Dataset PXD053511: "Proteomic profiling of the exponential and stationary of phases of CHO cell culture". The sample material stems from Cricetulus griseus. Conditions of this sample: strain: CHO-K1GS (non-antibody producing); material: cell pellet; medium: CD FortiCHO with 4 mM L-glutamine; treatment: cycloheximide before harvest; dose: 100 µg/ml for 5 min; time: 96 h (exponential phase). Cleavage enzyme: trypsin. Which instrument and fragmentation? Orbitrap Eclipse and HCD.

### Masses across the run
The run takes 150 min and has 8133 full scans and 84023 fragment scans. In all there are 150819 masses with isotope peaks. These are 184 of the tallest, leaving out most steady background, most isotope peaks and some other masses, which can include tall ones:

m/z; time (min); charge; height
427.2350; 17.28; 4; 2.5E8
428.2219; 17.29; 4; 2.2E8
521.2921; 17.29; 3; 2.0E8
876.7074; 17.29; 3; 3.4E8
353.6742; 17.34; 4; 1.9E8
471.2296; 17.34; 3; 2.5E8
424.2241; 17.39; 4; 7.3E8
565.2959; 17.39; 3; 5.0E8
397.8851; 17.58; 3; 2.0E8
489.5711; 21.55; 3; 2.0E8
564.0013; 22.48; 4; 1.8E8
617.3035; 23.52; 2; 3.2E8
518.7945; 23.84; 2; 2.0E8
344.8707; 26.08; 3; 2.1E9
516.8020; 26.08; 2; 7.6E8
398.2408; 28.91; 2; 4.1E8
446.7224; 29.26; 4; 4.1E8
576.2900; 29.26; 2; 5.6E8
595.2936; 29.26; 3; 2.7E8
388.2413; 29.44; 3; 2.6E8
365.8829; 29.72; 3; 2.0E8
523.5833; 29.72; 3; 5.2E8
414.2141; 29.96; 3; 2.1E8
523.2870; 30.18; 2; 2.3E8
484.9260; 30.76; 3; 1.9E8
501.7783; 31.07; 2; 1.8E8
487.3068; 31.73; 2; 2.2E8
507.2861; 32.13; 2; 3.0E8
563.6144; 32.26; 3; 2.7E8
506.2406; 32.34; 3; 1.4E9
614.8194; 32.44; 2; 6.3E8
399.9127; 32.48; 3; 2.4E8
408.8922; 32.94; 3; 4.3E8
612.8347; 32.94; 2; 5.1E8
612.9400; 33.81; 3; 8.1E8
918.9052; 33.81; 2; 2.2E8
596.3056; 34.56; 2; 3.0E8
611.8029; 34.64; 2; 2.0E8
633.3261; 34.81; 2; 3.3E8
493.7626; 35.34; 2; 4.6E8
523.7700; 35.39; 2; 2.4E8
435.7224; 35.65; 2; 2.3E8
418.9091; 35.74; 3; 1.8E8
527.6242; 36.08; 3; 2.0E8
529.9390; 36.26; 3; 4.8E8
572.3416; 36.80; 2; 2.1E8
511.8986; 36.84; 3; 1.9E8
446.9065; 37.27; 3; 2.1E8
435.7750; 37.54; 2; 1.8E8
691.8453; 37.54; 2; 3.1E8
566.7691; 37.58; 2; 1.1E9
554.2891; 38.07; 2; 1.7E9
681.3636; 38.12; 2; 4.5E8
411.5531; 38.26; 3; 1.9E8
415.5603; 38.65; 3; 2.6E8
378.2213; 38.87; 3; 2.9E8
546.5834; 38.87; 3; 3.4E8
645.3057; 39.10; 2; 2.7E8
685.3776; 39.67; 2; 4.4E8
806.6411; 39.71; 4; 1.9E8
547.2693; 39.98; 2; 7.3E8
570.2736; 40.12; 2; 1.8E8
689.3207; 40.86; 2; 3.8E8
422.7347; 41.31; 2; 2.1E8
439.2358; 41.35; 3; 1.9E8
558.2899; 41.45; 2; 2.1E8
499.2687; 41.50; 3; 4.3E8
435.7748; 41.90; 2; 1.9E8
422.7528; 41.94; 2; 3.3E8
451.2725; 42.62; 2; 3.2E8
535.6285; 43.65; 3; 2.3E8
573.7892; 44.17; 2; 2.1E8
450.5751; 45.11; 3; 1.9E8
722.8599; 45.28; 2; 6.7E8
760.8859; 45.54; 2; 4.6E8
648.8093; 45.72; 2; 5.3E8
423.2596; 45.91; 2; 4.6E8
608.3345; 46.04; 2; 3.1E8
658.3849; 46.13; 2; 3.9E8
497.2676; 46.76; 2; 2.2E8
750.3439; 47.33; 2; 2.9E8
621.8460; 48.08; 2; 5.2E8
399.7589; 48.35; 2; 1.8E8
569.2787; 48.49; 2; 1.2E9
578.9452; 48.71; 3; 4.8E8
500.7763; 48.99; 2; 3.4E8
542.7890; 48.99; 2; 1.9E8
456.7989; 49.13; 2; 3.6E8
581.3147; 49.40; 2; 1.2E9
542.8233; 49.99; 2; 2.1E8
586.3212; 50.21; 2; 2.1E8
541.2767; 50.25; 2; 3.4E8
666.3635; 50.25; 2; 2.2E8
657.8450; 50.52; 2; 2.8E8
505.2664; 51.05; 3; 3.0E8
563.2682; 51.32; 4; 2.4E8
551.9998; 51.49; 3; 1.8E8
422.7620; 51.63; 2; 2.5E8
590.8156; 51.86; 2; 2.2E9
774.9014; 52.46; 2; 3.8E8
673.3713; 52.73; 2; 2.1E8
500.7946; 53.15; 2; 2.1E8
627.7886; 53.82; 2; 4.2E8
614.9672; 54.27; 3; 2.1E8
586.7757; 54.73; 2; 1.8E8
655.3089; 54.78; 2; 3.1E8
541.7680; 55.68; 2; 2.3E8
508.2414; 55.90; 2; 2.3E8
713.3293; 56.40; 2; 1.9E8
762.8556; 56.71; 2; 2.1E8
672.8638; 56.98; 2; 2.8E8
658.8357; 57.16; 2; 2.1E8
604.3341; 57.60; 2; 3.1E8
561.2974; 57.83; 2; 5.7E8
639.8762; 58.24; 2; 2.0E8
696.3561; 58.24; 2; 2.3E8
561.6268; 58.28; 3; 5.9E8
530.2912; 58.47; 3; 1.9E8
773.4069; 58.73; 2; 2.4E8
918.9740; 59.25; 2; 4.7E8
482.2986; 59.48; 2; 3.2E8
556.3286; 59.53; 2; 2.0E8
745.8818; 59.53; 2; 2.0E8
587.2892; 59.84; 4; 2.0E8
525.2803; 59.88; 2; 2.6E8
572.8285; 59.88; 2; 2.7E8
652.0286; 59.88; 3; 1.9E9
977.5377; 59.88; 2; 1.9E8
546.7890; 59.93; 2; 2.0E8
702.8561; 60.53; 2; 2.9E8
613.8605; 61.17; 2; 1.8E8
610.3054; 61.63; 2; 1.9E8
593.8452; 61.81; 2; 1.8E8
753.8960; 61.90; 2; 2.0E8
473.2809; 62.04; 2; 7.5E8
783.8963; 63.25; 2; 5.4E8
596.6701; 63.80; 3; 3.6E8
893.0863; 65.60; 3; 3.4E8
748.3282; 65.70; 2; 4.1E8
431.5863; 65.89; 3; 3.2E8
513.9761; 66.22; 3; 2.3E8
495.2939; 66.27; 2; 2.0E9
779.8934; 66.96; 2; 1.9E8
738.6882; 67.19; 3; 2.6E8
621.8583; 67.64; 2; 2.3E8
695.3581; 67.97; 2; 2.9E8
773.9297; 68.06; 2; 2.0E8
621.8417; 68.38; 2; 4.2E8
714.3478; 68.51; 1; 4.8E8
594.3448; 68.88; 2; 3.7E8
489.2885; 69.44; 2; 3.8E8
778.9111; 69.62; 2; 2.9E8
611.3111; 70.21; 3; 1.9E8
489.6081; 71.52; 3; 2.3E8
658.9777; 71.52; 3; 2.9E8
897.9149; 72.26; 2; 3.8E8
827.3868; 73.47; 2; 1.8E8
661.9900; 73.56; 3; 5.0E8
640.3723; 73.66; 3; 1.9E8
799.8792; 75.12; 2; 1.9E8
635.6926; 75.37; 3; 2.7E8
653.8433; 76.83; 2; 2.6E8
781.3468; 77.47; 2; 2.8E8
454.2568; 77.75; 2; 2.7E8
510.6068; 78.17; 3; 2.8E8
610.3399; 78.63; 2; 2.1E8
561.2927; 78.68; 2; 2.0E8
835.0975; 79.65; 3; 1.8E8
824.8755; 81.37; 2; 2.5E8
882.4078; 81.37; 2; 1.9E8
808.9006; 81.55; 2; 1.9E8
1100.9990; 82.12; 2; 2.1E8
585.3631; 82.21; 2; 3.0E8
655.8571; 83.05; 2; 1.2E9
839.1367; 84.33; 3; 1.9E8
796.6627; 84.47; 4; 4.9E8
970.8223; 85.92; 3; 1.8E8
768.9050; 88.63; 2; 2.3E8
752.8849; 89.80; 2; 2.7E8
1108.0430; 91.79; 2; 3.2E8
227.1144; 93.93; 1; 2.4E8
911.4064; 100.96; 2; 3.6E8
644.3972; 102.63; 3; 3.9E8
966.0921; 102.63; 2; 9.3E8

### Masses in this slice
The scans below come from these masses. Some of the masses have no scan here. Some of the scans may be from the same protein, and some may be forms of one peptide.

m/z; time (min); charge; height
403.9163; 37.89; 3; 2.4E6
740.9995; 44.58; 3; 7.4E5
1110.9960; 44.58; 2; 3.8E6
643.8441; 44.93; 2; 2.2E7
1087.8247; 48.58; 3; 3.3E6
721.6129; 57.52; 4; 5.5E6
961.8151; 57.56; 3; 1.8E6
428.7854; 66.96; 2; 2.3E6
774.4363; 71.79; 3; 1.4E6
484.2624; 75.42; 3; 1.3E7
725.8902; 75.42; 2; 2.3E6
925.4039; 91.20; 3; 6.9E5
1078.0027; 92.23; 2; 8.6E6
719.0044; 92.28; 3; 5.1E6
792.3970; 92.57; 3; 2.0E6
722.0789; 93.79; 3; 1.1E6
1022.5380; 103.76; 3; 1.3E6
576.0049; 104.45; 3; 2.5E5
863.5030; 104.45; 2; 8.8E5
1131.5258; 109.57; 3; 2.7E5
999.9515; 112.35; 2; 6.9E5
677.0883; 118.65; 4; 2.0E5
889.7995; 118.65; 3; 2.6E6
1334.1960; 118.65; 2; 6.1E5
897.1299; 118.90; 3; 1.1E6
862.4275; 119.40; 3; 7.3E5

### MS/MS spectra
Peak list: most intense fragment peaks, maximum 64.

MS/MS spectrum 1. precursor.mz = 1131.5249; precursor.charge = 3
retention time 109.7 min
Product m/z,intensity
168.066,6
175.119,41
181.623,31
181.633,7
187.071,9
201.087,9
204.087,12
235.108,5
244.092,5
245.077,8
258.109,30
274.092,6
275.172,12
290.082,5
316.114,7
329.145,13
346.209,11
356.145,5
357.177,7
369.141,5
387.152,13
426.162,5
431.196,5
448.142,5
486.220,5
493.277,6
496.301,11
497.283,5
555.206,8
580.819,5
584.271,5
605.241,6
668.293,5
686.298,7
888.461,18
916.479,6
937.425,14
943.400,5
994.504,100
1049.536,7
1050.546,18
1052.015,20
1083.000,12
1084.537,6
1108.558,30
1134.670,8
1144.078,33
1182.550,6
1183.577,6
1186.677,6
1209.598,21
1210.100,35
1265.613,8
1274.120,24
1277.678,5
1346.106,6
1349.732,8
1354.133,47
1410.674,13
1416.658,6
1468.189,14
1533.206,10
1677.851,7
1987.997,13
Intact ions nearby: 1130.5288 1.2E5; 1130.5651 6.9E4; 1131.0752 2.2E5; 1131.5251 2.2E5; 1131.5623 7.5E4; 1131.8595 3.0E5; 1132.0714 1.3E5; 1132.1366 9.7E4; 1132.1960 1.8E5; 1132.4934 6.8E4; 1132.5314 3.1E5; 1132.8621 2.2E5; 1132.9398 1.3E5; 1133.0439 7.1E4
Top candidate: GEAAEDLC(cam)EMALDPDLLLLRDDGEEEFAGAK, 0.99
Ions assigned:
- y18^2, 994.50
- y24^2, 1354.13
- y22^2 iso1, 1210.10
- y21^2, 1144.08
- b3, 258.11
- y20^2, 1108.56
- y23^2, 1274.12
- y22^2, 1209.60
- y19^2, 1052.02
- y16^2, 888.46
- y26^2, 1468.19
- y9, 937.43
- y18, 1988.00
- b4, 329.15
- int(AAED), 387.15
- y25^2, 1410.67
- y3, 275.17
- y4, 346.21
- int(EA), 201.09
- b2, 187.07
- b6-18, 555.21
- int(ED), 245.08
- y23-17^2, 1265.61
- b7, 686.30
- int(AED), 316.11
- y5, 493.28
- int(MALD), 431.20
- int(C(cam)E), 290.08
- b7-18, 668.29

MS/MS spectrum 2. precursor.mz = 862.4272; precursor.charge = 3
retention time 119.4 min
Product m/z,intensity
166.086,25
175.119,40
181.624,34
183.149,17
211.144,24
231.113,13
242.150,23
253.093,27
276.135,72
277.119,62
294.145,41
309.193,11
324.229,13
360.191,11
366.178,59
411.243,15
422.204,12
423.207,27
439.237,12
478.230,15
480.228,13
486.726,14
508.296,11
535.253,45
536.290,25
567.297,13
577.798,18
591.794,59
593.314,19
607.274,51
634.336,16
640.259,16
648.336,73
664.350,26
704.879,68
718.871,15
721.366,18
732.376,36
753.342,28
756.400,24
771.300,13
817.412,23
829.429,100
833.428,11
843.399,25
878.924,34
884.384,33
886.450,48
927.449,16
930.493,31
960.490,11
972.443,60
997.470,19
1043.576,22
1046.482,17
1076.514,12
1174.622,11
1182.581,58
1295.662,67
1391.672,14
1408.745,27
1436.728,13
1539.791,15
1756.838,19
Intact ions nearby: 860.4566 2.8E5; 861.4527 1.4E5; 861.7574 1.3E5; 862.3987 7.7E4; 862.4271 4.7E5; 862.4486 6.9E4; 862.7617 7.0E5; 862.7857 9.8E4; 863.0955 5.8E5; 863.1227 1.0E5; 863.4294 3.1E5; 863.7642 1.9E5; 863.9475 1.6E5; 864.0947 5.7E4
Top candidate: DHLPPPGEEPLILMC(cam)GPPPMIQF, 0.99
Ions assigned:
- y7, 829.43
- b12^2, 648.34
- y2-18, 276.14
- b13^2, 704.88
- b12, 1295.66
- y2-17, 277.12
- b9, 972.44
- b3, 366.18
- b11^2, 591.79
- b11, 1182.58
- int(PPPGEE), 607.27
- y8, 886.45
- b10^2, 535.25
- y2, 294.15
- y6, 732.38
- b16^2, 878.92
- b13, 1408.75
- int(PPPM), 423.21
- b2, 253.09
- int(PPPMIQ), 664.35
- b8, 843.40
- int(PPPMI), 536.29
- y1, 166.09
- int(LP), 211.14
- int(IQ), 242.15
- b16, 1756.84
- int(LP-28), 183.15
- y9, 1046.48
- b17^2, 927.45
- b14, 1539.79
- int(PPPGE), 478.23
- b9^2, 486.73
- int(PPMIQ), 567.30
- int(PLI), 324.23
- int(PPMI), 439.24
- b8^2, 422.20

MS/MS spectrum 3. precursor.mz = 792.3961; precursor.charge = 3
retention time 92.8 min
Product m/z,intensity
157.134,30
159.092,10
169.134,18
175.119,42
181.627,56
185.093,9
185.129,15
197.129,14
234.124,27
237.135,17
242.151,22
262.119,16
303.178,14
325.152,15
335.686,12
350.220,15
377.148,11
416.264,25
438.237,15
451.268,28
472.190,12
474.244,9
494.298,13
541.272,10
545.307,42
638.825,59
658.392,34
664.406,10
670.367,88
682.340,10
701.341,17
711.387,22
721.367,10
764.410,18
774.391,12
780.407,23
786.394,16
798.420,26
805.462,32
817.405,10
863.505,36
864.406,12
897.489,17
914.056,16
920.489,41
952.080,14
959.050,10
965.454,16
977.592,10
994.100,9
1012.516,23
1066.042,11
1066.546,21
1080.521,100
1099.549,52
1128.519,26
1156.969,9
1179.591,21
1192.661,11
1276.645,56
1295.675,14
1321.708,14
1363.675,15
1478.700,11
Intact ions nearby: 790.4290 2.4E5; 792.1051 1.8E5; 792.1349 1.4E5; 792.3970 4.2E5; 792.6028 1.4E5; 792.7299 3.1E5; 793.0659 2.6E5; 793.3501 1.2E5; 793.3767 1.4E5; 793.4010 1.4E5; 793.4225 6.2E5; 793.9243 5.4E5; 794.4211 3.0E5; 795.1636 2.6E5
Top candidate: VHLTPYSVDSPVC(cam)DFLELQR, 0.99
Ions assigned:
- y8, 1080.52
- y10^2, 638.83
- y10, 1276.65
- b10, 1099.55
- y1, 175.12
- y4, 545.31
- y7, 920.49
- y5, 658.39
- y6, 805.46
- b4, 451.27
- b7, 798.42
- y3, 416.26
- b7-18, 780.41
- b9, 1012.52
- int(LQ), 242.15
- b6, 711.39
- y9, 1179.59
- int(PV-28), 169.13
- b2, 237.14
- b8, 897.49
- p-18^3, 786.39
- y11, 1363.68
- b3, 350.22
- int(PV), 197.13
- b12, 1295.68
- y2, 303.18
- int(PVC(cam)D), 472.19
- y12, 1478.70
- b10-18^2, 541.27
- y11^2, 682.34
- int(SP), 185.09

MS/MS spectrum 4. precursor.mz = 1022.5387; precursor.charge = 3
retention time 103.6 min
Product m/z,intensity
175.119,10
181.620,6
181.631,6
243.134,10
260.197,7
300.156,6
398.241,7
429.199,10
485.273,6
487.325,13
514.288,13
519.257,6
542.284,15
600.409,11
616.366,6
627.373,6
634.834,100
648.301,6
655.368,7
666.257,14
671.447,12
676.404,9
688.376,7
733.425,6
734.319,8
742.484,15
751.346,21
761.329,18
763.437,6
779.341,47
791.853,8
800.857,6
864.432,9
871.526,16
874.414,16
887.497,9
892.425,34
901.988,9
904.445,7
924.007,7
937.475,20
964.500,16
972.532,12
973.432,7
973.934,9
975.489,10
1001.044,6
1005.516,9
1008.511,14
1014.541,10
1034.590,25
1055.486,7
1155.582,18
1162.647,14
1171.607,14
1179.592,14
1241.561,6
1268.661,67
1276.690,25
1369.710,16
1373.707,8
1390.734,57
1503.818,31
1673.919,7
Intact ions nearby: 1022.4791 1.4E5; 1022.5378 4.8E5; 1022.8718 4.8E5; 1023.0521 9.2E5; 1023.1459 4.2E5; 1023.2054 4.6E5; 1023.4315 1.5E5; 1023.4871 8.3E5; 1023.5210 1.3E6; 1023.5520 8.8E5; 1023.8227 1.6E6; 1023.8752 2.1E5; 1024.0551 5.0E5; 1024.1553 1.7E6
Top candidate: NFSGSASTSLLGPPPGLLTPPVATDLSQNAR, 0.90
Ions assigned:
- y12^2, 634.83
- y12, 1268.66
- y13, 1369.71
- y11, 1171.61
- y19^2, 972.53
- y9, 975.49
- y1, 175.12
- b8-18, 734.32
- y18^2, 924.01
- y8, 904.45
- y6, 688.38
- y20^2, 1001.04
Likely co-fragmented peptide: LEEGLLNNQYEAALNLLK (2+), giving b2 243.13, y2 260.20, b4 429.20, y4 487.33, b5 542.28, y5 600.41, b6 655.37, y6 671.45, y7 742.48, y8 871.53, y9 1034.59, y10 1162.65, y11 1276.69, y12 1390.73, y13 1503.82, y15 1673.92

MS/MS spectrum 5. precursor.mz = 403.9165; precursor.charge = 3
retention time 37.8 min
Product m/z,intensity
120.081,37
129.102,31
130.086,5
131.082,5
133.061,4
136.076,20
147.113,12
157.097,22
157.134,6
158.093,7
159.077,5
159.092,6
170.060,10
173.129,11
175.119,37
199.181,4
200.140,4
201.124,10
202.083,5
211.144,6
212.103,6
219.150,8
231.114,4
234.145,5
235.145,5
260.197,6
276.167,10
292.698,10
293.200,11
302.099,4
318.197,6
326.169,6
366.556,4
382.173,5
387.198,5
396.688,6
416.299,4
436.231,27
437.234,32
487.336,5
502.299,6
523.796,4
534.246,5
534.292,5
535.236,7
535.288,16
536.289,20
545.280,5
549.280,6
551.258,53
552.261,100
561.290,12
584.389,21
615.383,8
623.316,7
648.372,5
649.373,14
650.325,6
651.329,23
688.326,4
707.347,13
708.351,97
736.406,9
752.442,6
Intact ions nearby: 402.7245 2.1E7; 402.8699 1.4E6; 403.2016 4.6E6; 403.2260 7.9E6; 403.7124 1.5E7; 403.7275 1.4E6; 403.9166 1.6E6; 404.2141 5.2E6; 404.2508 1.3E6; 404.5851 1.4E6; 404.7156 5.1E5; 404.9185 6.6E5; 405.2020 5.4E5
Top candidate: IPNSTIPALKR, 0.90
Ions assigned:
- y1, 175.12
- y5, 584.39
- y5^2, 292.70
- y1-17, 158.09
- b2, 211.14
- y4, 487.34
- y3, 416.30
- y3-17^2, 200.14

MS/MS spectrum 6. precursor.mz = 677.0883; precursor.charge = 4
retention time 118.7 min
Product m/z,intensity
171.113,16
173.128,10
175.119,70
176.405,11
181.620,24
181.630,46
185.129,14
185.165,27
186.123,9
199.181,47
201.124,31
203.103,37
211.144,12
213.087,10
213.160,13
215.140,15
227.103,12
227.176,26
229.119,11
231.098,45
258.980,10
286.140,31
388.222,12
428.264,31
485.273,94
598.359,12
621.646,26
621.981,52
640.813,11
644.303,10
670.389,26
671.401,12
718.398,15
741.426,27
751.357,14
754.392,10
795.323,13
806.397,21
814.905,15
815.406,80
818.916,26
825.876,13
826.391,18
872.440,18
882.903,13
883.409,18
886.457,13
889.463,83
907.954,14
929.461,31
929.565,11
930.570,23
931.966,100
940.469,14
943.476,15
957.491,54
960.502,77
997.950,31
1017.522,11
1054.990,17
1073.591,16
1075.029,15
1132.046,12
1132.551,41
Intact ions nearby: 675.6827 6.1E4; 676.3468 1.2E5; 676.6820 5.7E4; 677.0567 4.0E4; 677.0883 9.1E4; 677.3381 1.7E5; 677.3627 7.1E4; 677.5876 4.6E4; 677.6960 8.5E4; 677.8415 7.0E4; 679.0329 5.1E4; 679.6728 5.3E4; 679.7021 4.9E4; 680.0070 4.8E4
Top candidate: TEVLDDGLPEEVLFGNLDLLPPSGK plus a calcium ion in place of two protons (+37.947 Da), site not determined, 0.40
Ions assigned:
- y17^2, 931.97
- y5, 485.27
- b2, 231.10
- a2, 203.10
- int(DGL), 286.14
- y15^2, 818.92
- b9, 940.47
- y21^2, 1132.05
- y6, 598.36
- y4, 388.22
- y14^2, 754.39
- b2-18, 213.09
- y2-18, 186.12

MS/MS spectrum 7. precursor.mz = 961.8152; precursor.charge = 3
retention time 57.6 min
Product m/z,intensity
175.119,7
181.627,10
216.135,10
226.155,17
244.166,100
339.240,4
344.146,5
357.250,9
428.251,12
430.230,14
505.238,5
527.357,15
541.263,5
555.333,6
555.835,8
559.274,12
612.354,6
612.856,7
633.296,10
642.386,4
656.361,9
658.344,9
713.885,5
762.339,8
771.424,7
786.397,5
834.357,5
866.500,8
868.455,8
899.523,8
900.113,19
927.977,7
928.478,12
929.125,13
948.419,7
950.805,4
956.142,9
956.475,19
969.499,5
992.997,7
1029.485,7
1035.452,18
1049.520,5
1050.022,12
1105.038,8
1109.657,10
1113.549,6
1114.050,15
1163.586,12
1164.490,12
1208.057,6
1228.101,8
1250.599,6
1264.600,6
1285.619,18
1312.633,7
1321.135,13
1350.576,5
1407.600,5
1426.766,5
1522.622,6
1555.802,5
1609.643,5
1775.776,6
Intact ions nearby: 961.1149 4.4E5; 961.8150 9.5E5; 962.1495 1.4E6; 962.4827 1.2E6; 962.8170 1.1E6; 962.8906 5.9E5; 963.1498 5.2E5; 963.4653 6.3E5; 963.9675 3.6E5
Top candidate: VSKDEVQNEGTAAESDNPLKEDGLLPK, 0.99
Ions assigned:
- y2, 244.17
- p-17^3 iso1, 956.48
- y2-18, 226.16
- y5, 527.36
- y21^2 iso1, 1114.05
- b4, 430.23
- b5, 559.27
- y18^2 iso1, 928.48
- y10, 1109.66
- p-17^3, 956.14
- y3, 357.25
- b6, 658.34
- y21-17^2, 1105.04
- y10^2 iso1, 555.84
- y8, 899.52
- y18^2, 927.98
- b9, 1029.49
- y11^2 iso1, 612.86
- y7, 771.42
- y21^2, 1113.55
- y11^2, 612.35
- y10^2, 555.33
- int(DEV), 344.15
- b7, 786.40
- b5-18, 541.26
- y20^2, 1049.52
- y3-18, 339.24
- y6, 642.39

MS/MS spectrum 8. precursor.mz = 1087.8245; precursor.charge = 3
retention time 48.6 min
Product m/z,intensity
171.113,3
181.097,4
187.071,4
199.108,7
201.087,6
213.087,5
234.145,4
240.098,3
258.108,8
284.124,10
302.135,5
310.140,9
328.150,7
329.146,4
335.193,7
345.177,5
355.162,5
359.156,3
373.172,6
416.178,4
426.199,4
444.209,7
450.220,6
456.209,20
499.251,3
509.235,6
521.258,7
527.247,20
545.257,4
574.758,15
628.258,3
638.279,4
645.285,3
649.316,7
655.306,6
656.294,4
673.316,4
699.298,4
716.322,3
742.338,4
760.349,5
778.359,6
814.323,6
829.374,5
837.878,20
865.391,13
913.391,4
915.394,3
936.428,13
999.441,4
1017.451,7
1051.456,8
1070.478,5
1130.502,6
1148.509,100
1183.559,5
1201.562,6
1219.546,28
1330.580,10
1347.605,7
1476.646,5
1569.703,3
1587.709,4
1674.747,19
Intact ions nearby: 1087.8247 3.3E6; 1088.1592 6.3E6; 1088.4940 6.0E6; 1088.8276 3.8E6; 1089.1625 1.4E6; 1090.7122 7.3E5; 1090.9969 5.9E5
Top candidate: ATEAATQSQEALGEAEPTEQAPDASEQADTSK, 0.98
Ions assigned:
- y11, 1148.51
- y12, 1219.55
- int(PTEQ), 456.21
- y16^2, 837.88
- b6-18, 527.25
- y16, 1674.75
- y11^2, 574.76
- y9, 936.43
- y8, 865.39
- y13-17, 1330.58
- b3-18, 284.12
- int(EPT-18), 310.14
- y10, 1051.46
- int(QE), 258.11
- y5, 521.26
- int(EPT), 328.15
- b10, 1017.45
- y13, 1347.61
- y6, 649.32
- y3, 335.19
- b5, 444.21
- int(PT), 199.11
- y4, 450.22
- int(EA), 201.09
- y7, 778.36
- b4, 373.17
- b12, 1201.56
- y11-18, 1130.50
- b7-18, 655.31
- b11-18, 1070.48
- a4, 345.18
- b12-18, 1183.56
- int(PD), 213.09
- b3, 302.14
- y14, 1476.65
- b4-18, 355.16
- b8, 760.35
- b6, 545.26
- int(GE), 187.07
- b7, 673.32
- y2, 234.15
- b5-18, 426.20
- b16, 1587.71
- b7-17, 656.29
- int(SQEA), 416.18
- int(PT-18), 181.10
- int(QEA), 329.15
- b10-18, 999.44
- b8-18, 742.34
- b16-18, 1569.70
- int(LG), 171.11
- int(PDASEQ), 628.26
- int(TEQ), 359.16
- int(QE-18), 240.10

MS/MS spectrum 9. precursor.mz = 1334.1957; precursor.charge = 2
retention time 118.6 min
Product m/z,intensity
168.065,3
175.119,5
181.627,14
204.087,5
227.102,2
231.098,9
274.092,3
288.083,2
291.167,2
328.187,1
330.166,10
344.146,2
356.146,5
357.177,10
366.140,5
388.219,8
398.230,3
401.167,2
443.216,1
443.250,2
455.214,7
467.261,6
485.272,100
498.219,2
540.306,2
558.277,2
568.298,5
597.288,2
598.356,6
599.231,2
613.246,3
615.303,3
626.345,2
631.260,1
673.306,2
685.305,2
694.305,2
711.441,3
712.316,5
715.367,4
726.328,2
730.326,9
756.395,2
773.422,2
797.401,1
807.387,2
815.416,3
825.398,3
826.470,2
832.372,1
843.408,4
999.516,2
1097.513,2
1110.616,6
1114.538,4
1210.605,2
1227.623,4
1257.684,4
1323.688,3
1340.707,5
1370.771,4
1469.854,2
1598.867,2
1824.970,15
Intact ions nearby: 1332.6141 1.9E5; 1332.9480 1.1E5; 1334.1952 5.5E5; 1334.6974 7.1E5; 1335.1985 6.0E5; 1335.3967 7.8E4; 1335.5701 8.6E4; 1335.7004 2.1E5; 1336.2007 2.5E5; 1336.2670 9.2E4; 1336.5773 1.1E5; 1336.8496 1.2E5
Top candidate: TEVLDDGLPEEVLFGNLDLLPPSGK, 0.99
Ions assigned:
- y5, 485.27
- y17, 1824.97
- b3, 330.17
- b7, 730.33
- b2, 231.10
- y4, 388.22
- int(PEEV), 455.21
- y5-18, 467.26
- y11, 1110.62
- y6, 598.36
- b7-18, 712.32
- int(PEEVL), 568.30
- int(PEE), 356.15
- y12, 1257.68
- b8, 843.41
- y13, 1370.77
- int(PEEVLF), 715.37
- a8, 815.42
- b8-18, 825.40
- y7, 711.44
- b4, 443.25
- y8, 826.47
- int(LDDG), 401.17
- int(PE), 227.10
- int(DDG), 288.08
- y3, 291.17
- int(LDD), 344.15
- b6, 673.31
- y15, 1598.87
- b5, 558.28
- int(VLDD), 443.22
- int(VLD), 328.19

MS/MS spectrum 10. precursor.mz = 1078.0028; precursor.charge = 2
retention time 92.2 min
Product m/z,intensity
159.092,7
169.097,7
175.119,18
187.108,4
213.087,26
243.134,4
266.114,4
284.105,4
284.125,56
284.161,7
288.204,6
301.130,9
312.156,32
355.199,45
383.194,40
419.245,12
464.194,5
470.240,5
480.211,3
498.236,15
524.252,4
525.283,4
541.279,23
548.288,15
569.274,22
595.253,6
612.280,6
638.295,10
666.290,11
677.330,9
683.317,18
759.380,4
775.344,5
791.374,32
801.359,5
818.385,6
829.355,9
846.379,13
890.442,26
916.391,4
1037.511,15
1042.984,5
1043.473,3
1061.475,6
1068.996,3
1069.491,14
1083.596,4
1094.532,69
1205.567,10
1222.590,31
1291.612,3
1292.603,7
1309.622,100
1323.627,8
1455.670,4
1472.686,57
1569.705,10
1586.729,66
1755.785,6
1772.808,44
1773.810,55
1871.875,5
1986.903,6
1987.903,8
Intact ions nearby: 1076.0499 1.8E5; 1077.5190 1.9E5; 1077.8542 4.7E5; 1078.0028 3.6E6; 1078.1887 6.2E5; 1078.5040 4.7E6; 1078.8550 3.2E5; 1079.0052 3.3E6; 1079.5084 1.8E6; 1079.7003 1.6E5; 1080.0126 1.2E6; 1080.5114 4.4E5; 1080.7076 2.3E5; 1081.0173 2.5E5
Top candidate: APDVWNYSQGFVNEEMIR, 0.99
Ions assigned:
- y11, 1309.62
- y9, 1094.53
- y13, 1586.73
- y12, 1472.69
- b3, 284.13
- y14 iso1, 1773.81
- a4, 355.20
- y14, 1772.81
- b4, 383.19
- int(PDV), 312.16
- y6, 791.37
- y10, 1222.59
- int(PD), 213.09
- y7, 890.44
- a5, 541.28
- b5, 569.27
- y1, 175.12
- b6, 683.32
- int(PDVW), 498.24
- y4, 548.29
- y8, 1037.51
- p-17^2, 1069.49
- b7, 846.38
- y3, 419.25
- b6-17, 666.29
- y10-17, 1205.57
- y13-17, 1569.71
- int(WN), 301.13
- b7-17, 829.36
- y5, 677.33
- y16 iso1, 1987.90
- b2, 169.10
- y11-17, 1292.60
- imm(W), 159.09
- int(PDVWN), 612.28
- b9, 1061.48
- y2, 288.20
- a7, 818.39
- y14-17, 1755.79
- y16, 1986.90
- int(PDVWNY), 775.34
- int(WNY), 464.19
- y15, 1871.88
- y12-17, 1455.67
- b3-18, 266.11
- b8-17, 916.39
- p-18^2, 1069.00
- y11-18, 1291.61

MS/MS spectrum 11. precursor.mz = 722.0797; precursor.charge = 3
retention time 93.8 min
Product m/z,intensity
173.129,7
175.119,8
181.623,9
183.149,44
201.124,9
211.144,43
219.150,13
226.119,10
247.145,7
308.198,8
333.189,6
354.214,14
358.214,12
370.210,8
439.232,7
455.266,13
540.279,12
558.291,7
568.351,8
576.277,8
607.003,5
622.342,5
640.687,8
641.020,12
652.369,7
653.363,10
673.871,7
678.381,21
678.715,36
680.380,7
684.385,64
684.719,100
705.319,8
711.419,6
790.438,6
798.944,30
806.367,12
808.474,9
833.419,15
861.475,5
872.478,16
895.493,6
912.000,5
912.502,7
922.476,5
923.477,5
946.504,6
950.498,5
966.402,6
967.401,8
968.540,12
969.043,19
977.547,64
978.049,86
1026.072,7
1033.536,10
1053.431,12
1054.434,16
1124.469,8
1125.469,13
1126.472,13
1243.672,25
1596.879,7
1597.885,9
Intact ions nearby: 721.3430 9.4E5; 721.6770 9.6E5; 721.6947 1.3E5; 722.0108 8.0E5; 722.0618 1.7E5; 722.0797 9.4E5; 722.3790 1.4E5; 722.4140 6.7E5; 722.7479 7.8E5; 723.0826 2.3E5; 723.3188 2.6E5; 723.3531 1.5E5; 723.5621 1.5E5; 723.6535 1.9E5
Top candidate: IPPLFPQKPLSLFQTSHTL, 0.99
Ions assigned:
- y18^3 iso1, 684.72
- y17^2 iso1, 978.05
- y17^2, 977.55
- y18^3, 684.39
- a2, 183.15
- b2, 211.14
- y14^2, 798.94
- y11, 1243.67
- y17-18^2 iso1, 969.04
- y15^2, 872.48
- y7, 833.42
- int(PQK), 354.21
- int(PPLF), 455.27
- y17-18^2, 968.54
- int(PLF), 358.21
- y5-18, 540.28
- y9, 1033.54
- y14 iso1, 1597.89
- b3, 308.20
- y3, 370.21
- b5, 568.35
- y5, 558.29
- y18^2, 1026.07
- y14, 1596.88
- y4-18, 439.23
- int(PPLFPQ), 680.38
- y14-17^2, 790.44
- int(PLFPQK), 711.42
- y8, 946.50
- y11^2, 622.34

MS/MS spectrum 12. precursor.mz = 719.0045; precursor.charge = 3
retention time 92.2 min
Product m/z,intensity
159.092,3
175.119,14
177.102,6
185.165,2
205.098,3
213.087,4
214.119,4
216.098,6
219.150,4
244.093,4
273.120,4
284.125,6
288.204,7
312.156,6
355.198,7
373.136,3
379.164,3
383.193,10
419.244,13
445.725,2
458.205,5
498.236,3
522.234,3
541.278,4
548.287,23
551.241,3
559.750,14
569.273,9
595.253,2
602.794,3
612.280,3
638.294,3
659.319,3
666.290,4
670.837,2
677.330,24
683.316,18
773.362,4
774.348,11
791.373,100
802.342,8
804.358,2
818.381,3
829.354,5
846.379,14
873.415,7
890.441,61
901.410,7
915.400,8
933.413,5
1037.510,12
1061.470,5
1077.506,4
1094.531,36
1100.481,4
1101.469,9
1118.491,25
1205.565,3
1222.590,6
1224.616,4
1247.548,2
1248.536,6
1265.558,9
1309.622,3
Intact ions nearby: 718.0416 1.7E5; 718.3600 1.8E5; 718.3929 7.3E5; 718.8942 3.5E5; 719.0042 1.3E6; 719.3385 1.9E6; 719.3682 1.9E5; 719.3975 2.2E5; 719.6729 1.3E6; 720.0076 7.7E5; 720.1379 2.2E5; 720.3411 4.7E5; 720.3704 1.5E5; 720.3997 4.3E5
Same neutral mass as scan 10, at another charge and at about the same time. The peaks in common include scan 10's y4, y5, y6, y7, y8, y9, y10 and y11.
Top candidate: APDVWNYSQGFVNEEMIR, 0.99
Ions assigned:
- y6, 791.37
- y7, 890.44
- y9, 1094.53
- b10, 1118.49
- y5, 677.33
- y4, 548.29
- b6, 683.32
- b7, 846.38
- y1, 175.12
- y3, 419.24
- y8, 1037.51
- y6-17, 774.35
- b4, 383.19
- b10-17, 1101.47
- b5, 569.27
- b11, 1265.56
- b8-18, 915.40
- y2, 288.20
- a4, 355.20
- y7-17, 873.42
- b11-17, 1248.54
- int(PDV), 312.16
- int(GF-28), 177.10
- b3, 284.13
- y10, 1222.59
- int(SQ), 216.10
- b8, 933.41
- b7-17, 829.35
- b9, 1061.47
- int(NE), 244.09
- int(VN), 214.12
- b6-17, 666.29
- int(PD), 213.09
- y9-17, 1077.51
- b10-18, 1100.48
- y6-18, 773.36
- a5, 541.28
- int(SQG), 273.12
- imm(W), 159.09
- int(PDVWN), 612.28
- y5-18, 659.32
- int(GF), 205.10
- y10-17, 1205.57
- y10-18^2, 602.79
- int(PDVW), 498.24
- int(YSQ), 379.16
- y11, 1309.62
- int(NEE), 373.14
- a7, 818.38
- y7^2, 445.73
- b11-18, 1247.55

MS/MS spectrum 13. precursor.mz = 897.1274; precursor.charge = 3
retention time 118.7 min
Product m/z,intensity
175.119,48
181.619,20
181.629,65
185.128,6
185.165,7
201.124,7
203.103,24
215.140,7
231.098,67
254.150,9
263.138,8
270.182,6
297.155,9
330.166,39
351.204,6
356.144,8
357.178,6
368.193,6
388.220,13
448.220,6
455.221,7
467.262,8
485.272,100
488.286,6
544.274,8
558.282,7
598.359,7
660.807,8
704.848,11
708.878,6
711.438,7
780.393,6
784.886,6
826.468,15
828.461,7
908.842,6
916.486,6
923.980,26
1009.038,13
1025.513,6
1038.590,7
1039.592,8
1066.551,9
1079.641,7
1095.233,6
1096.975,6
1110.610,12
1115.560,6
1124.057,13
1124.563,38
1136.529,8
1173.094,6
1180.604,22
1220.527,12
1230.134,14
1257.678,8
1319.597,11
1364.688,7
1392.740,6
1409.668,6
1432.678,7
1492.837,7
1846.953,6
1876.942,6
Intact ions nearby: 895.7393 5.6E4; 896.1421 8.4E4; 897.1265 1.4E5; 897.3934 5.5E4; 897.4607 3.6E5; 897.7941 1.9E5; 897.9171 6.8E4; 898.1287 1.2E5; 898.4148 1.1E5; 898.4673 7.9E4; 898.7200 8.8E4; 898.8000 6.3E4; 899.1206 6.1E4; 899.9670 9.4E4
Relative to scan 9, this peptide measures about 21.98 Da heavier. Recurring here: scan 9's b5, y4, y5, y6, y7, y8, y11 and y12. Shifted by that mass: scan 9's y17 to 1846.95.
Top candidate: TEVLDDGLPEEVLFGNLDLLPPSGK and a sodium ion in place of a proton (+21.982 Da), position not fixed by the fragments, 0.90
Ions assigned:
- y5, 485.27
- b2, 231.10
- b3, 330.17
- y17^2, 923.98
- a2, 203.10
- y22^2, 1180.60
- y8, 826.47
- y23^2, 1230.13
- y21^2, 1124.06
- y4, 388.22
- y19^2, 1009.04
- y11, 1110.61
- b11, 1220.53
- b12, 1319.60
- y20^2, 1066.55
- y5-18, 467.26
- y12, 1257.68
- y7, 711.44
- b13, 1432.68
- b5, 558.28
- y6, 598.36
- y17, 1846.95
- y21-17^2, 1115.56

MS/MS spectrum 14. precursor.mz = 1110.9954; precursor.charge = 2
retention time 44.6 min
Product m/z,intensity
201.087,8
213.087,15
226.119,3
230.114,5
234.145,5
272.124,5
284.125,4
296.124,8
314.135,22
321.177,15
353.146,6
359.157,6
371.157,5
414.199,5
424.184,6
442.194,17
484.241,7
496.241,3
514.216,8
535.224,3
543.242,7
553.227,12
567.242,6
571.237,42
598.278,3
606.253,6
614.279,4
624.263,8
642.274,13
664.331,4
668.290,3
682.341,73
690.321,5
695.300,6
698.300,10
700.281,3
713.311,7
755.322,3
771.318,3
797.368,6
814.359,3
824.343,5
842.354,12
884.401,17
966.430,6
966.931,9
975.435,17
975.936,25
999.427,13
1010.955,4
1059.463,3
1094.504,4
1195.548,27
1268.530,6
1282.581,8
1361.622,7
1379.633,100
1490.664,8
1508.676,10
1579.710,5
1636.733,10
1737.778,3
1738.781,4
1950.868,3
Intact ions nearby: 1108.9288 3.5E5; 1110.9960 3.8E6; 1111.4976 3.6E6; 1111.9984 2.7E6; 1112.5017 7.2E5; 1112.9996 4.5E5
Top candidate: EAAPDTGAEPSPVDSDPTYSSK, 0.99
Ions assigned:
- y13, 1379.63
- y6, 682.34
- int(PDTGAE), 571.24
- y11, 1195.55
- y19^2 iso1, 975.94
- int(PDT), 314.14
- y8, 884.40
- y19^2, 975.44
- int(PDTGA), 442.19
- int(PD), 213.09
- y3, 321.18
- y9, 999.43
- b7, 642.27
- b9, 842.35
- y14, 1508.68
- y16, 1636.73
- y19-18^2 iso1, 966.93
- int(PDT-18), 296.12
- y14-18, 1490.66
- b2, 201.09
- b7-18, 624.26
- int(PVDSD), 514.22
- y12, 1282.58
- b8, 713.31
- y13-18, 1361.62
- y4, 484.24
- int(TGAE), 359.16
- b8-18, 695.30
- y7, 797.37
- y19-18^2, 966.43
- b6-18, 567.24
- y2, 234.15
- b9-18, 824.34
- int(PDTG), 371.16
- int(TGA), 230.11
- y13^2, 690.32
- y15, 1579.71
- b3, 272.12
- int(APD), 284.13
- y20^2, 1010.96
- y6-18, 664.33
- a7, 614.28
- a9, 814.36
- y11^2, 598.28
- int(PSPVD), 496.24

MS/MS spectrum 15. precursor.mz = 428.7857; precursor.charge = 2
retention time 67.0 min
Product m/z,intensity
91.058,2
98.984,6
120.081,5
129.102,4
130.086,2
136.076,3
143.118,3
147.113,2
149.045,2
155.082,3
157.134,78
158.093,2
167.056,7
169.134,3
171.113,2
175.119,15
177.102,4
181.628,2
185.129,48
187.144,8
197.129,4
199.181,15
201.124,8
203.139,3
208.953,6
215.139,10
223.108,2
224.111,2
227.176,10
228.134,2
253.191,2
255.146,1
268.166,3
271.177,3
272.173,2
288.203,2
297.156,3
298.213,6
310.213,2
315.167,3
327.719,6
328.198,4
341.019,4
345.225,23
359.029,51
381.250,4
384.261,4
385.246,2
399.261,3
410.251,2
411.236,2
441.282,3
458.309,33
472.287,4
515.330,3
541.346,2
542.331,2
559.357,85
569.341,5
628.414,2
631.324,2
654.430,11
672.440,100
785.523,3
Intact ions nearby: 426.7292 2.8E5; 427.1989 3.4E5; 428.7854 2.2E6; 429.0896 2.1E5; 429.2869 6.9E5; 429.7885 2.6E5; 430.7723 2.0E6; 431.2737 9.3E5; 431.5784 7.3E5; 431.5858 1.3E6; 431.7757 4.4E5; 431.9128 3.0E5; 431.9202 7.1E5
Top candidate: ALLTLGIR, 0.99
Ions assigned:
- y6, 672.44
- y5, 559.36
- a2, 157.13
- b2, 185.13
- y4, 458.31
- y3, 345.23
- y1, 175.12
- int(LL-28), 199.18
- y6-18, 654.43
- int(LT), 215.14
- int(LL), 227.18
- int(LT-28), 187.14
- b3, 298.21
- y6-18^2, 327.72
- y7-18^2, 384.26
- y3-17, 328.20
- int(LT-18), 197.13
- b4-18, 381.25
- y2-17, 271.18
- y7, 785.52
- b4, 399.26
- int(LG-28), 143.12
- y4-17, 441.28
- y2, 288.20
- y1-17, 158.09
- y5-18, 541.35
- int(LG), 171.11
- int(LTLG), 385.25
- y5-17, 542.33

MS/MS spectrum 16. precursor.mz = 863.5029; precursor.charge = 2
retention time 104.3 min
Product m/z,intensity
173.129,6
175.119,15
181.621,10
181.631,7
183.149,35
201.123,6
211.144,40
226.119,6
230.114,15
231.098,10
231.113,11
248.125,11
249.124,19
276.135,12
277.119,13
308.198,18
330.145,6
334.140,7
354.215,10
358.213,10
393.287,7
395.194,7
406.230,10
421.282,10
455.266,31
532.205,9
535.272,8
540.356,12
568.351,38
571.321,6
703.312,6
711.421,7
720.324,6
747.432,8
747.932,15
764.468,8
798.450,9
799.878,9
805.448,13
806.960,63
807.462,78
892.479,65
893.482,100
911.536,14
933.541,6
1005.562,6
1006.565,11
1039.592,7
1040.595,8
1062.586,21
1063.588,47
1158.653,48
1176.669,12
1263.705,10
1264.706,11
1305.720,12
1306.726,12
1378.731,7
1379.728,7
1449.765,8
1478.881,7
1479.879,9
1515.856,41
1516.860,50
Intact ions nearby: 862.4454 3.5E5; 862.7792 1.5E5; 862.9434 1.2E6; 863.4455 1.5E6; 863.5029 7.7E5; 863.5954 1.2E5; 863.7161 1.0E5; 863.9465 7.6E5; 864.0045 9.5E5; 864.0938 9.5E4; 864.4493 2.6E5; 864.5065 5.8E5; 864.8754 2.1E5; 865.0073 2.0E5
Compared with scan 11, this peptide measures about 438.23 Da lighter. The peaks in common include that scan's b2, b3 and b5. Shifted by that mass, divided by the ion's charge: scan 11's y7 to 395.19 (y3 here), y11 to 805.45 (y7 here), y14 to 1158.65 (y10 here), y18^2 to 806.96 (y14^2 here).
Top candidate: IPPLFPQKPLSLFQT, 0.99
Ions assigned:
- y14^2 iso1, 807.46
- y14^2, 806.96
- y13 iso1, 1516.86
- y10, 1158.65
- y13, 1515.86
- b2, 211.14
- b5, 568.35
- a2, 183.15
- int(PPLF), 455.27
- b3, 308.20
- y2-18, 230.11
- y7, 805.45
- y11 iso1, 1306.73
- a5, 540.36
- y11, 1305.72
- y2, 248.13
- int(PQK), 354.22
- b4, 421.28
- y2-17, 231.10
- int(PLF), 358.21
- b13 iso1, 1479.88
- y14-17^2, 798.45
- b13, 1478.88
- a4, 393.29
- int(PLFPQK), 711.42
- y3, 395.19
- y10-17^2, 571.32
- y8, 933.54

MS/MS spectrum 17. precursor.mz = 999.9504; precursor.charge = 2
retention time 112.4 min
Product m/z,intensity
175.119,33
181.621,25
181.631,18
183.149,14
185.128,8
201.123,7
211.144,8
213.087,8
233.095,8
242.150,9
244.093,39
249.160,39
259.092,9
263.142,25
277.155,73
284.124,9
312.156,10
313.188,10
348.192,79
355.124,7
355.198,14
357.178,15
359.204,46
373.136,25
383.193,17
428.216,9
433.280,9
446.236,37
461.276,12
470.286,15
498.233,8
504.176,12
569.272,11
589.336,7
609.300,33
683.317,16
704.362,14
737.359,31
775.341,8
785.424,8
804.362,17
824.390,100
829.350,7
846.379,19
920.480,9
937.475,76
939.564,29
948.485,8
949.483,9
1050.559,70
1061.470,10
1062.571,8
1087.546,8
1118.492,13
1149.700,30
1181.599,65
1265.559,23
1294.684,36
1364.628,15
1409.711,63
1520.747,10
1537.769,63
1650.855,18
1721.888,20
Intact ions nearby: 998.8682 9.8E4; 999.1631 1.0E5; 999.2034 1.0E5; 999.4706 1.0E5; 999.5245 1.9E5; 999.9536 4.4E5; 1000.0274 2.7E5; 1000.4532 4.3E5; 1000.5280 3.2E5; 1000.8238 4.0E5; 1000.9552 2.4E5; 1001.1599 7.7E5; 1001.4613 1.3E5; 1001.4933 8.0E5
Against scan 10, the neutral mass is about 156.10 Da lighter. The peaks in common include that scan's b3, b4, b5, b6, b7 and b9. Shifted by that mass: that scan's y3 to 263.14 (y2 here).
Top candidate: APDVWNYSQGFVNEEMI, 0.90
Ions assigned:
- y2, 263.14
- b11, 1265.56
- b7, 846.38
- b4, 383.19
- b6, 683.32
- b12, 1364.63
- a4, 355.20
- b10, 1118.49
- b5, 569.27
- b9, 1061.47
- b3, 284.12
- b7-17, 829.35

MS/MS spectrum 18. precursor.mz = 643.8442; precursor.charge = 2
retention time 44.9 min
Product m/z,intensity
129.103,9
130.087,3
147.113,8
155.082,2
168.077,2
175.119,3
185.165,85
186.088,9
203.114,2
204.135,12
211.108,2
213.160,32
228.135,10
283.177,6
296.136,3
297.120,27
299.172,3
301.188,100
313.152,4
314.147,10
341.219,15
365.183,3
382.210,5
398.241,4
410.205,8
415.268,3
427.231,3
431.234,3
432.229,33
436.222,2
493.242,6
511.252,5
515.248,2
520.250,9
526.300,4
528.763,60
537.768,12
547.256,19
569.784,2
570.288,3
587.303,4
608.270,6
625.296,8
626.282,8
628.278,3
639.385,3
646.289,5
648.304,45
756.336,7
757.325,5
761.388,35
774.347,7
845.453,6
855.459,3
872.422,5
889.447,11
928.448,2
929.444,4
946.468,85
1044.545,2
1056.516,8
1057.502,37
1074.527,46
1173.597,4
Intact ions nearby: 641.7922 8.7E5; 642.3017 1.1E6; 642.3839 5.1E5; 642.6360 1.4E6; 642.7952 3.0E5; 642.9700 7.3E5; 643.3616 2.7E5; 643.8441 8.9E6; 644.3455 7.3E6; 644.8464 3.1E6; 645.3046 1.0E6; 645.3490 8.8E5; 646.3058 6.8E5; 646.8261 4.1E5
Top candidate: LVQGQLTDMPGK, 0.99
Ions assigned:
- y3, 301.19
- a2, 185.17
- y9, 946.47
- y10-18^2, 528.76
- y10, 1074.53
- y6, 648.30
- y10-17, 1057.50
- y7, 761.39
- y4, 432.23
- b2, 213.16
- y5, 547.26
- b3, 341.22
- y10^2, 537.77
- y2, 204.14
- y8, 889.45
- int(QGQ), 314.15
- int(VQ), 228.14
- y1-18, 129.10
- int(QG), 186.09
- y10-18, 1056.52
- y1, 147.11
- y3-18, 283.18
- y8-17, 872.42
- y11^2, 587.30
- b4, 398.24
- b5, 526.30
- y11, 1173.60
- y9-17, 929.44
- int(QGQL), 427.23
- int(GQL), 299.17
- b8, 855.46
- b6, 639.39
- y1-17, 130.09
- y8-18^2, 436.22
- int(PG), 155.08

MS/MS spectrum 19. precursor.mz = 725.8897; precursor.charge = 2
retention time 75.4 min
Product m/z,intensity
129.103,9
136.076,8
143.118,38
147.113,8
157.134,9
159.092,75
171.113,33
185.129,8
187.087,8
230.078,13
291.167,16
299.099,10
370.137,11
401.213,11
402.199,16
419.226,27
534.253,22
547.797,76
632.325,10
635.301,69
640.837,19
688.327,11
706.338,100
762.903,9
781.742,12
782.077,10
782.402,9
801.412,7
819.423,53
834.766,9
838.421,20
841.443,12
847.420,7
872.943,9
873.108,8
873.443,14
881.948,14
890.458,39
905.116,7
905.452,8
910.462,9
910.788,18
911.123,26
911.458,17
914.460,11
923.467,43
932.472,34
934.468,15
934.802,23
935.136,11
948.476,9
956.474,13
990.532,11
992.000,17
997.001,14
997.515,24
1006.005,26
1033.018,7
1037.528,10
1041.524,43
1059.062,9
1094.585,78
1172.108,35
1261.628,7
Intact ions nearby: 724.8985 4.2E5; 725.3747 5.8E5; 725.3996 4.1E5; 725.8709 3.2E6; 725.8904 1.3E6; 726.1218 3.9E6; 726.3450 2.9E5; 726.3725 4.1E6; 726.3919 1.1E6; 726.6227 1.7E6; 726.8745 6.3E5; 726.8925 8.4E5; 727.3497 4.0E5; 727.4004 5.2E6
Top candidate: GLWPGVEDLSLHK, 0.90
Ions assigned:
- y10, 1094.59
- y10^2, 547.80
- imm(W), 159.09
- a2, 143.12
- b2, 171.11
- y11^2, 640.84
- y7, 841.44
- y11-17^2, 632.33
- y1-18, 129.10
- y1, 147.11
Likely co-fragmented peptide: VANDSAPEHALRPGFLSTFALATDQGSK (4+), giving y3 291.17, y4 419.23, y5 534.25, y6 635.30, y7 706.34, y8 819.42, y9 890.46, y10 1037.53, b12 1261.63

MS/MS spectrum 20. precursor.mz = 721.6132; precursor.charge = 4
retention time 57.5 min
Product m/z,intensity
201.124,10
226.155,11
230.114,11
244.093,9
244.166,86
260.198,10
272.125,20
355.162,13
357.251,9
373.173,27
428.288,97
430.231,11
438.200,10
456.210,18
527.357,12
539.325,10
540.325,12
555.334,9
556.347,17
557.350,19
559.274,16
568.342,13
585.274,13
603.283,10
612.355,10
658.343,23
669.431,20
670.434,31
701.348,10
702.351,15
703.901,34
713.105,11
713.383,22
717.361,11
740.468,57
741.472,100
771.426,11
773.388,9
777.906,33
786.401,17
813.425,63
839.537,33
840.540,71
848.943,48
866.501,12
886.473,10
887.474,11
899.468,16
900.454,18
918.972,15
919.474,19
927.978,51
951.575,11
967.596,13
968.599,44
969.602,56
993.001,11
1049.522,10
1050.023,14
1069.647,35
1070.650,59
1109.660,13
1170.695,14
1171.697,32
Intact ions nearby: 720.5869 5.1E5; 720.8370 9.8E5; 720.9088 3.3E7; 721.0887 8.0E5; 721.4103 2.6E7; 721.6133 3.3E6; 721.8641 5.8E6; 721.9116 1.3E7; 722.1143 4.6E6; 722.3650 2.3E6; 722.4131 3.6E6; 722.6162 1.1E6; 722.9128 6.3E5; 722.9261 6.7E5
The same neutral mass as scan 7, in a different charge state and at about the same time. The peaks in common include scan 7's y3, y5, y7, y10, y10^2, y11^2, y18^2 and y20^2.
Top candidate: VSKDEVQNEGTAAESDNPLKEDGLLPK, 0.99
Ions assigned:
- y2, 244.17
- y15^2, 813.43
- y18^2, 927.98
- y16^2, 848.94
- y14^2, 777.91
- b6, 658.34
- y13^2, 713.38
- y18-18^2 iso1, 919.47
- b7, 786.40
- y17^2, 899.47
- b5, 559.27
- y18-18^2, 918.97
- y20^2 iso1, 1050.02
- y10, 1109.66
- b11-18^2, 585.27
- y5, 527.36
- y2-18, 226.16
- int(GTA), 230.11
- p-17^4, 717.36
- b4, 430.23
- y7, 771.43
- y11^2, 612.36
- y20^2, 1049.52
- y10^2, 555.33
- y3, 357.25
Likely co-fragmented peptide: GDVTTQVALQPALK (2+), giving y2 260.20, b3 272.13, b4 373.17, y4 428.29, y5 556.35, y6 669.43, b7 701.35, y7 740.47, y8 839.54, y9 967.60

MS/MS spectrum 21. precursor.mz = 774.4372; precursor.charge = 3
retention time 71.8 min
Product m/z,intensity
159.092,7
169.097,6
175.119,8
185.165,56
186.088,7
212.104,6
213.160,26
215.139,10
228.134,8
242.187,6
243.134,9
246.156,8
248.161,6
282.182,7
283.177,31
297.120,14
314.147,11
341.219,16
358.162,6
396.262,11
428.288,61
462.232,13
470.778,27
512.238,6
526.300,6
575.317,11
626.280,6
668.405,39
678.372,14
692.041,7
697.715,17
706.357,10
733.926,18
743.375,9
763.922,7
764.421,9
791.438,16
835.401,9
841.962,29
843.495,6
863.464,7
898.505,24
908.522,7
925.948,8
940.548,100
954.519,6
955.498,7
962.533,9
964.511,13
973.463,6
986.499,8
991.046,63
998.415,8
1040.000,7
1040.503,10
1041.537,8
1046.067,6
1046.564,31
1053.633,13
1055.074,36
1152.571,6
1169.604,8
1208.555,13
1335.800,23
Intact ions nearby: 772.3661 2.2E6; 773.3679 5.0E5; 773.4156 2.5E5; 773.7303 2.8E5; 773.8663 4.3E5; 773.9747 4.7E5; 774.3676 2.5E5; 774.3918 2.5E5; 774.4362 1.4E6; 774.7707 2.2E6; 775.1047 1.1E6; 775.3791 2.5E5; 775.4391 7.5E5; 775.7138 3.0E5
Against scan 18, this peptide measures about 1034.62 Da heavier. Shared peaks include that scan's b2, b3 and b5. Shifted by that mass, divided by the ion's charge: that scan's y3 to 1335.80 (y13 here), y10^2 to 1055.07 (y20^2 here).
Top candidate: LVQGQLTDMPGKIPNSTIPALK, 0.99
Ions assigned:
- y9, 940.55
- y19^2, 991.05
- y4, 428.29
- a2, 185.17
- y13^2, 668.41
- y20^2, 1055.07
- y20-17^2, 1046.56
- int(PGK), 283.18
- y16^2, 841.96
- y9^2, 470.78
- b2, 213.16
- y17^2, 898.51
- y13, 1335.80
- y14^2, 733.93
- b3, 341.22
- y15^2, 791.44
- y10, 1053.63
- int(QGQ), 314.15
- int(PGKI), 396.26
- int(LT), 215.14
- y18^2, 962.53
- b9, 986.50
- int(VQ), 228.13
- int(IPA), 282.18
- int(QG), 186.09
- y2-18, 242.19
- y20-18^2, 1046.07
- y8, 843.50
- b5, 526.30
- int(PA), 169.10
- int(PN), 212.10

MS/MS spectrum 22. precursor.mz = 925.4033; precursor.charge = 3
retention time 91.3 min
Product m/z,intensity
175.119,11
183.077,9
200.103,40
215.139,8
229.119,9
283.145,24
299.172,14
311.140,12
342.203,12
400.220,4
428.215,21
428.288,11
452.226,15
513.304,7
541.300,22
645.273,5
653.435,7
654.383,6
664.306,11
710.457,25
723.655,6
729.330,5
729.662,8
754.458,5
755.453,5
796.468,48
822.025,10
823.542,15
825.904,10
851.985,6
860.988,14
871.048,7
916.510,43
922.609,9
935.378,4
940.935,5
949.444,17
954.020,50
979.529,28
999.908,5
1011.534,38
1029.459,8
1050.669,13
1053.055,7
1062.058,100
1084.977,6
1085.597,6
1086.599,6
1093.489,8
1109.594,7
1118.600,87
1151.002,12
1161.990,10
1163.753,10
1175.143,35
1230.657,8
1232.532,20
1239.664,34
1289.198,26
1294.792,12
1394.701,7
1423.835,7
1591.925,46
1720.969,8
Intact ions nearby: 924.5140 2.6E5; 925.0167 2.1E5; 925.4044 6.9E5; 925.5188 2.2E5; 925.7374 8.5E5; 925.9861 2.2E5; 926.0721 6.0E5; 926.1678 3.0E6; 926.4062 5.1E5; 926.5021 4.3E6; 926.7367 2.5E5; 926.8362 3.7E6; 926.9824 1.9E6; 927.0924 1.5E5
Top candidate: not identified
Several fragments fit a peptide of similar m/z: AQVEIITDGEEPAEMIQVLGPKPALK (3+), giving b2 200.10, b3 299.17, b4 428.22, y4 428.29, b5 541.30, y6 653.44, b6 654.38, y7 710.46, y8 823.54, y9 922.61, y10 1050.67, y11 1163.75, y12 1294.79, y13 1423.84, y15 1591.93, y16 1720.97

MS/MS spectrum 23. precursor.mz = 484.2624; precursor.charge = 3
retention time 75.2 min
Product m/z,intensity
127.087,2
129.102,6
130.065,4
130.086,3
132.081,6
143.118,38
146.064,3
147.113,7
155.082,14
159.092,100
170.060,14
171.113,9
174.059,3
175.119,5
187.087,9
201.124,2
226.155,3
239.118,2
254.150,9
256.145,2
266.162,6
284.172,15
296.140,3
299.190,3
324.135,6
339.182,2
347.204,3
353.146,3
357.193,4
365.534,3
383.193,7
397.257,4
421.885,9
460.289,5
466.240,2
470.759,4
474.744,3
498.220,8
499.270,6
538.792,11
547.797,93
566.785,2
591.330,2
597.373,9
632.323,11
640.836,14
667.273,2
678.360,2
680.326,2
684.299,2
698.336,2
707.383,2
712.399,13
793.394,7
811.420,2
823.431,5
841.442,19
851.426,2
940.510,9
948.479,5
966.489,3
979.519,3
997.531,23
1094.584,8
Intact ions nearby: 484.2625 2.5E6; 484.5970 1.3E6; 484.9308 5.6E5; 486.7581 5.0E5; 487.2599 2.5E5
The same neutral mass as scan 19, at another charge and at about the same time. Recurring here: scan 19's b2, y1, y7, y10, y10^2 and y11^2.
Top candidate: GLWPGVEDLSLHK, 0.99
Ions assigned:
- imm(W), 159.09
- y10^2, 547.80
- a2, 143.12
- y9, 997.53
- y7, 841.44
- y2, 284.17
- y11^2, 640.84
- int(PG), 155.08
- y6, 712.40
- y10-18^2, 538.79
- y11-17^2, 632.32
- y5, 597.37
- y8, 940.51
- b2, 171.11
- int(PGV), 254.15
- int(PGVED), 498.22
- y10, 1094.58
- y1, 147.11
- int(PGVE), 383.19
- y9^2, 499.27
- y2-18, 266.16
- y1-18, 129.10
- y7-18, 823.43
- b3, 357.19
- y8^2, 470.76
- y3, 397.26
- y5^2, 299.19
- y10^3, 365.53
- y1-17, 130.09
- y9-18, 979.52
- int(LS), 201.12
- b3-18, 339.18
- int(PG-28), 127.09

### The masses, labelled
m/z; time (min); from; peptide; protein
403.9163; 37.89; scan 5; IPNSTIPALKR; Lysophospholipid acyltransferase 5 (G3GUQ8)
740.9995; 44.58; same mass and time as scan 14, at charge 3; EAAPDTGAEPSPVDSDPTYSSK; Ccar2
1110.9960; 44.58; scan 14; EAAPDTGAEPSPVDSDPTYSSK; Ccar2
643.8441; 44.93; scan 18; LVQGQLTDMPGK; Lysophospholipid acyltransferase 5 (G3GUQ8)
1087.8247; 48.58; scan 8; ATEAATQSQEALGEAEPTEQAPDASEQADTSK; Ccar2
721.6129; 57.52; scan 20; VSKDEVQNEGTAAESDNPLKEDGLLPK; Ccar2
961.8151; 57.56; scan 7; VSKDEVQNEGTAAESDNPLKEDGLLPK; Ccar2
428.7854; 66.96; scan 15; ALLTLGIR; Ccar2
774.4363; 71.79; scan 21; LVQGQLTDMPGKIPNSTIPALK; Lysophospholipid acyltransferase 5 (G3GUQ8)
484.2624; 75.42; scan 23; GLWPGVEDLSLHK; Lysophospholipid acyltransferase 5 (G3GUQ8)
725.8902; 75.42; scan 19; GLWPGVEDLSLHK; Lysophospholipid acyltransferase 5 (G3GUQ8)
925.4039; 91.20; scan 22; unlabelled; -
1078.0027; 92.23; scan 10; APDVWNYSQGFVNEEMIR; NADH-cytochrome b5 reductase (A0A061IGK9)
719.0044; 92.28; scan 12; APDVWNYSQGFVNEEMIR; NADH-cytochrome b5 reductase (A0A061IGK9)
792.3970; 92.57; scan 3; VHLTPYSVDSPVC(cam)DFLELQR; Ccar2
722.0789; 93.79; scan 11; IPPLFPQKPLSLFQTSHTL; Ccar2
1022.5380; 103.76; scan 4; NFSGSASTSLLGPPPGLLTPPVATDLSQNAR; Ccar2
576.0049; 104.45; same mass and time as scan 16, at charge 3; IPPLFPQKPLSLFQT; Ccar2
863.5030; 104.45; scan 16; IPPLFPQKPLSLFQT; Ccar2
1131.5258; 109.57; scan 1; GEAAEDLC(cam)EMALDPDLLLLRDDGEEEFAGAK; Ccar2
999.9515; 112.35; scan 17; APDVWNYSQGFVNEEMI; NADH-cytochrome b5 reductase (A0A061IGK9)
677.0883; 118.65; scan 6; TEVLDDGLPEEVLFGNLDLLPPSGK with a calcium ion in place of two protons (+37.947 Da) (unlocalised) (only a guess); Ccar2, if the peptide is right
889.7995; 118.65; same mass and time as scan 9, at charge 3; TEVLDDGLPEEVLFGNLDLLPPSGK; Ccar2
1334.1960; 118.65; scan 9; TEVLDDGLPEEVLFGNLDLLPPSGK; Ccar2
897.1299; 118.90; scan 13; TEVLDDGLPEEVLFGNLDLLPPSGK with a sodium ion in place of a proton (+21.982 Da) (unlocalised); Ccar2
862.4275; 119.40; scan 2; DHLPPPGEEPLILMC(cam)GPPPMIQF; NADH-cytochrome b5 reductase (A0A061IGK9)

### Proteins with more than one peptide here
- Scans 1, 3, 4, 7, 8, 9, 11, 13, 14, 15, 16 and 20: 10 peptides of Cell cycle and apoptosis regulator protein 2 isoform X2 (Ccar2, A0A9J7F066). These scans cover residues 61-91, 199-217, 270-289, 332-353, 491-522, 634-660, 674-704, 765-772 and 801-825 of its 960 residues. Scan 6 may belong here too.
- Scans 2, 10, 12 and 17: 3 peptides of NADH-cytochrome b5 reductase (H671_2g7251, A0A061IGK9). These scans cover residues 276-316 of its 335 residues.
- Scans 5, 18, 19, 21 and 23: 4 peptides of Lysophospholipid acyltransferase 5 (I79_001429, G3GUQ8). These scans cover residues 18-30 and 152-174 of its 500 residues.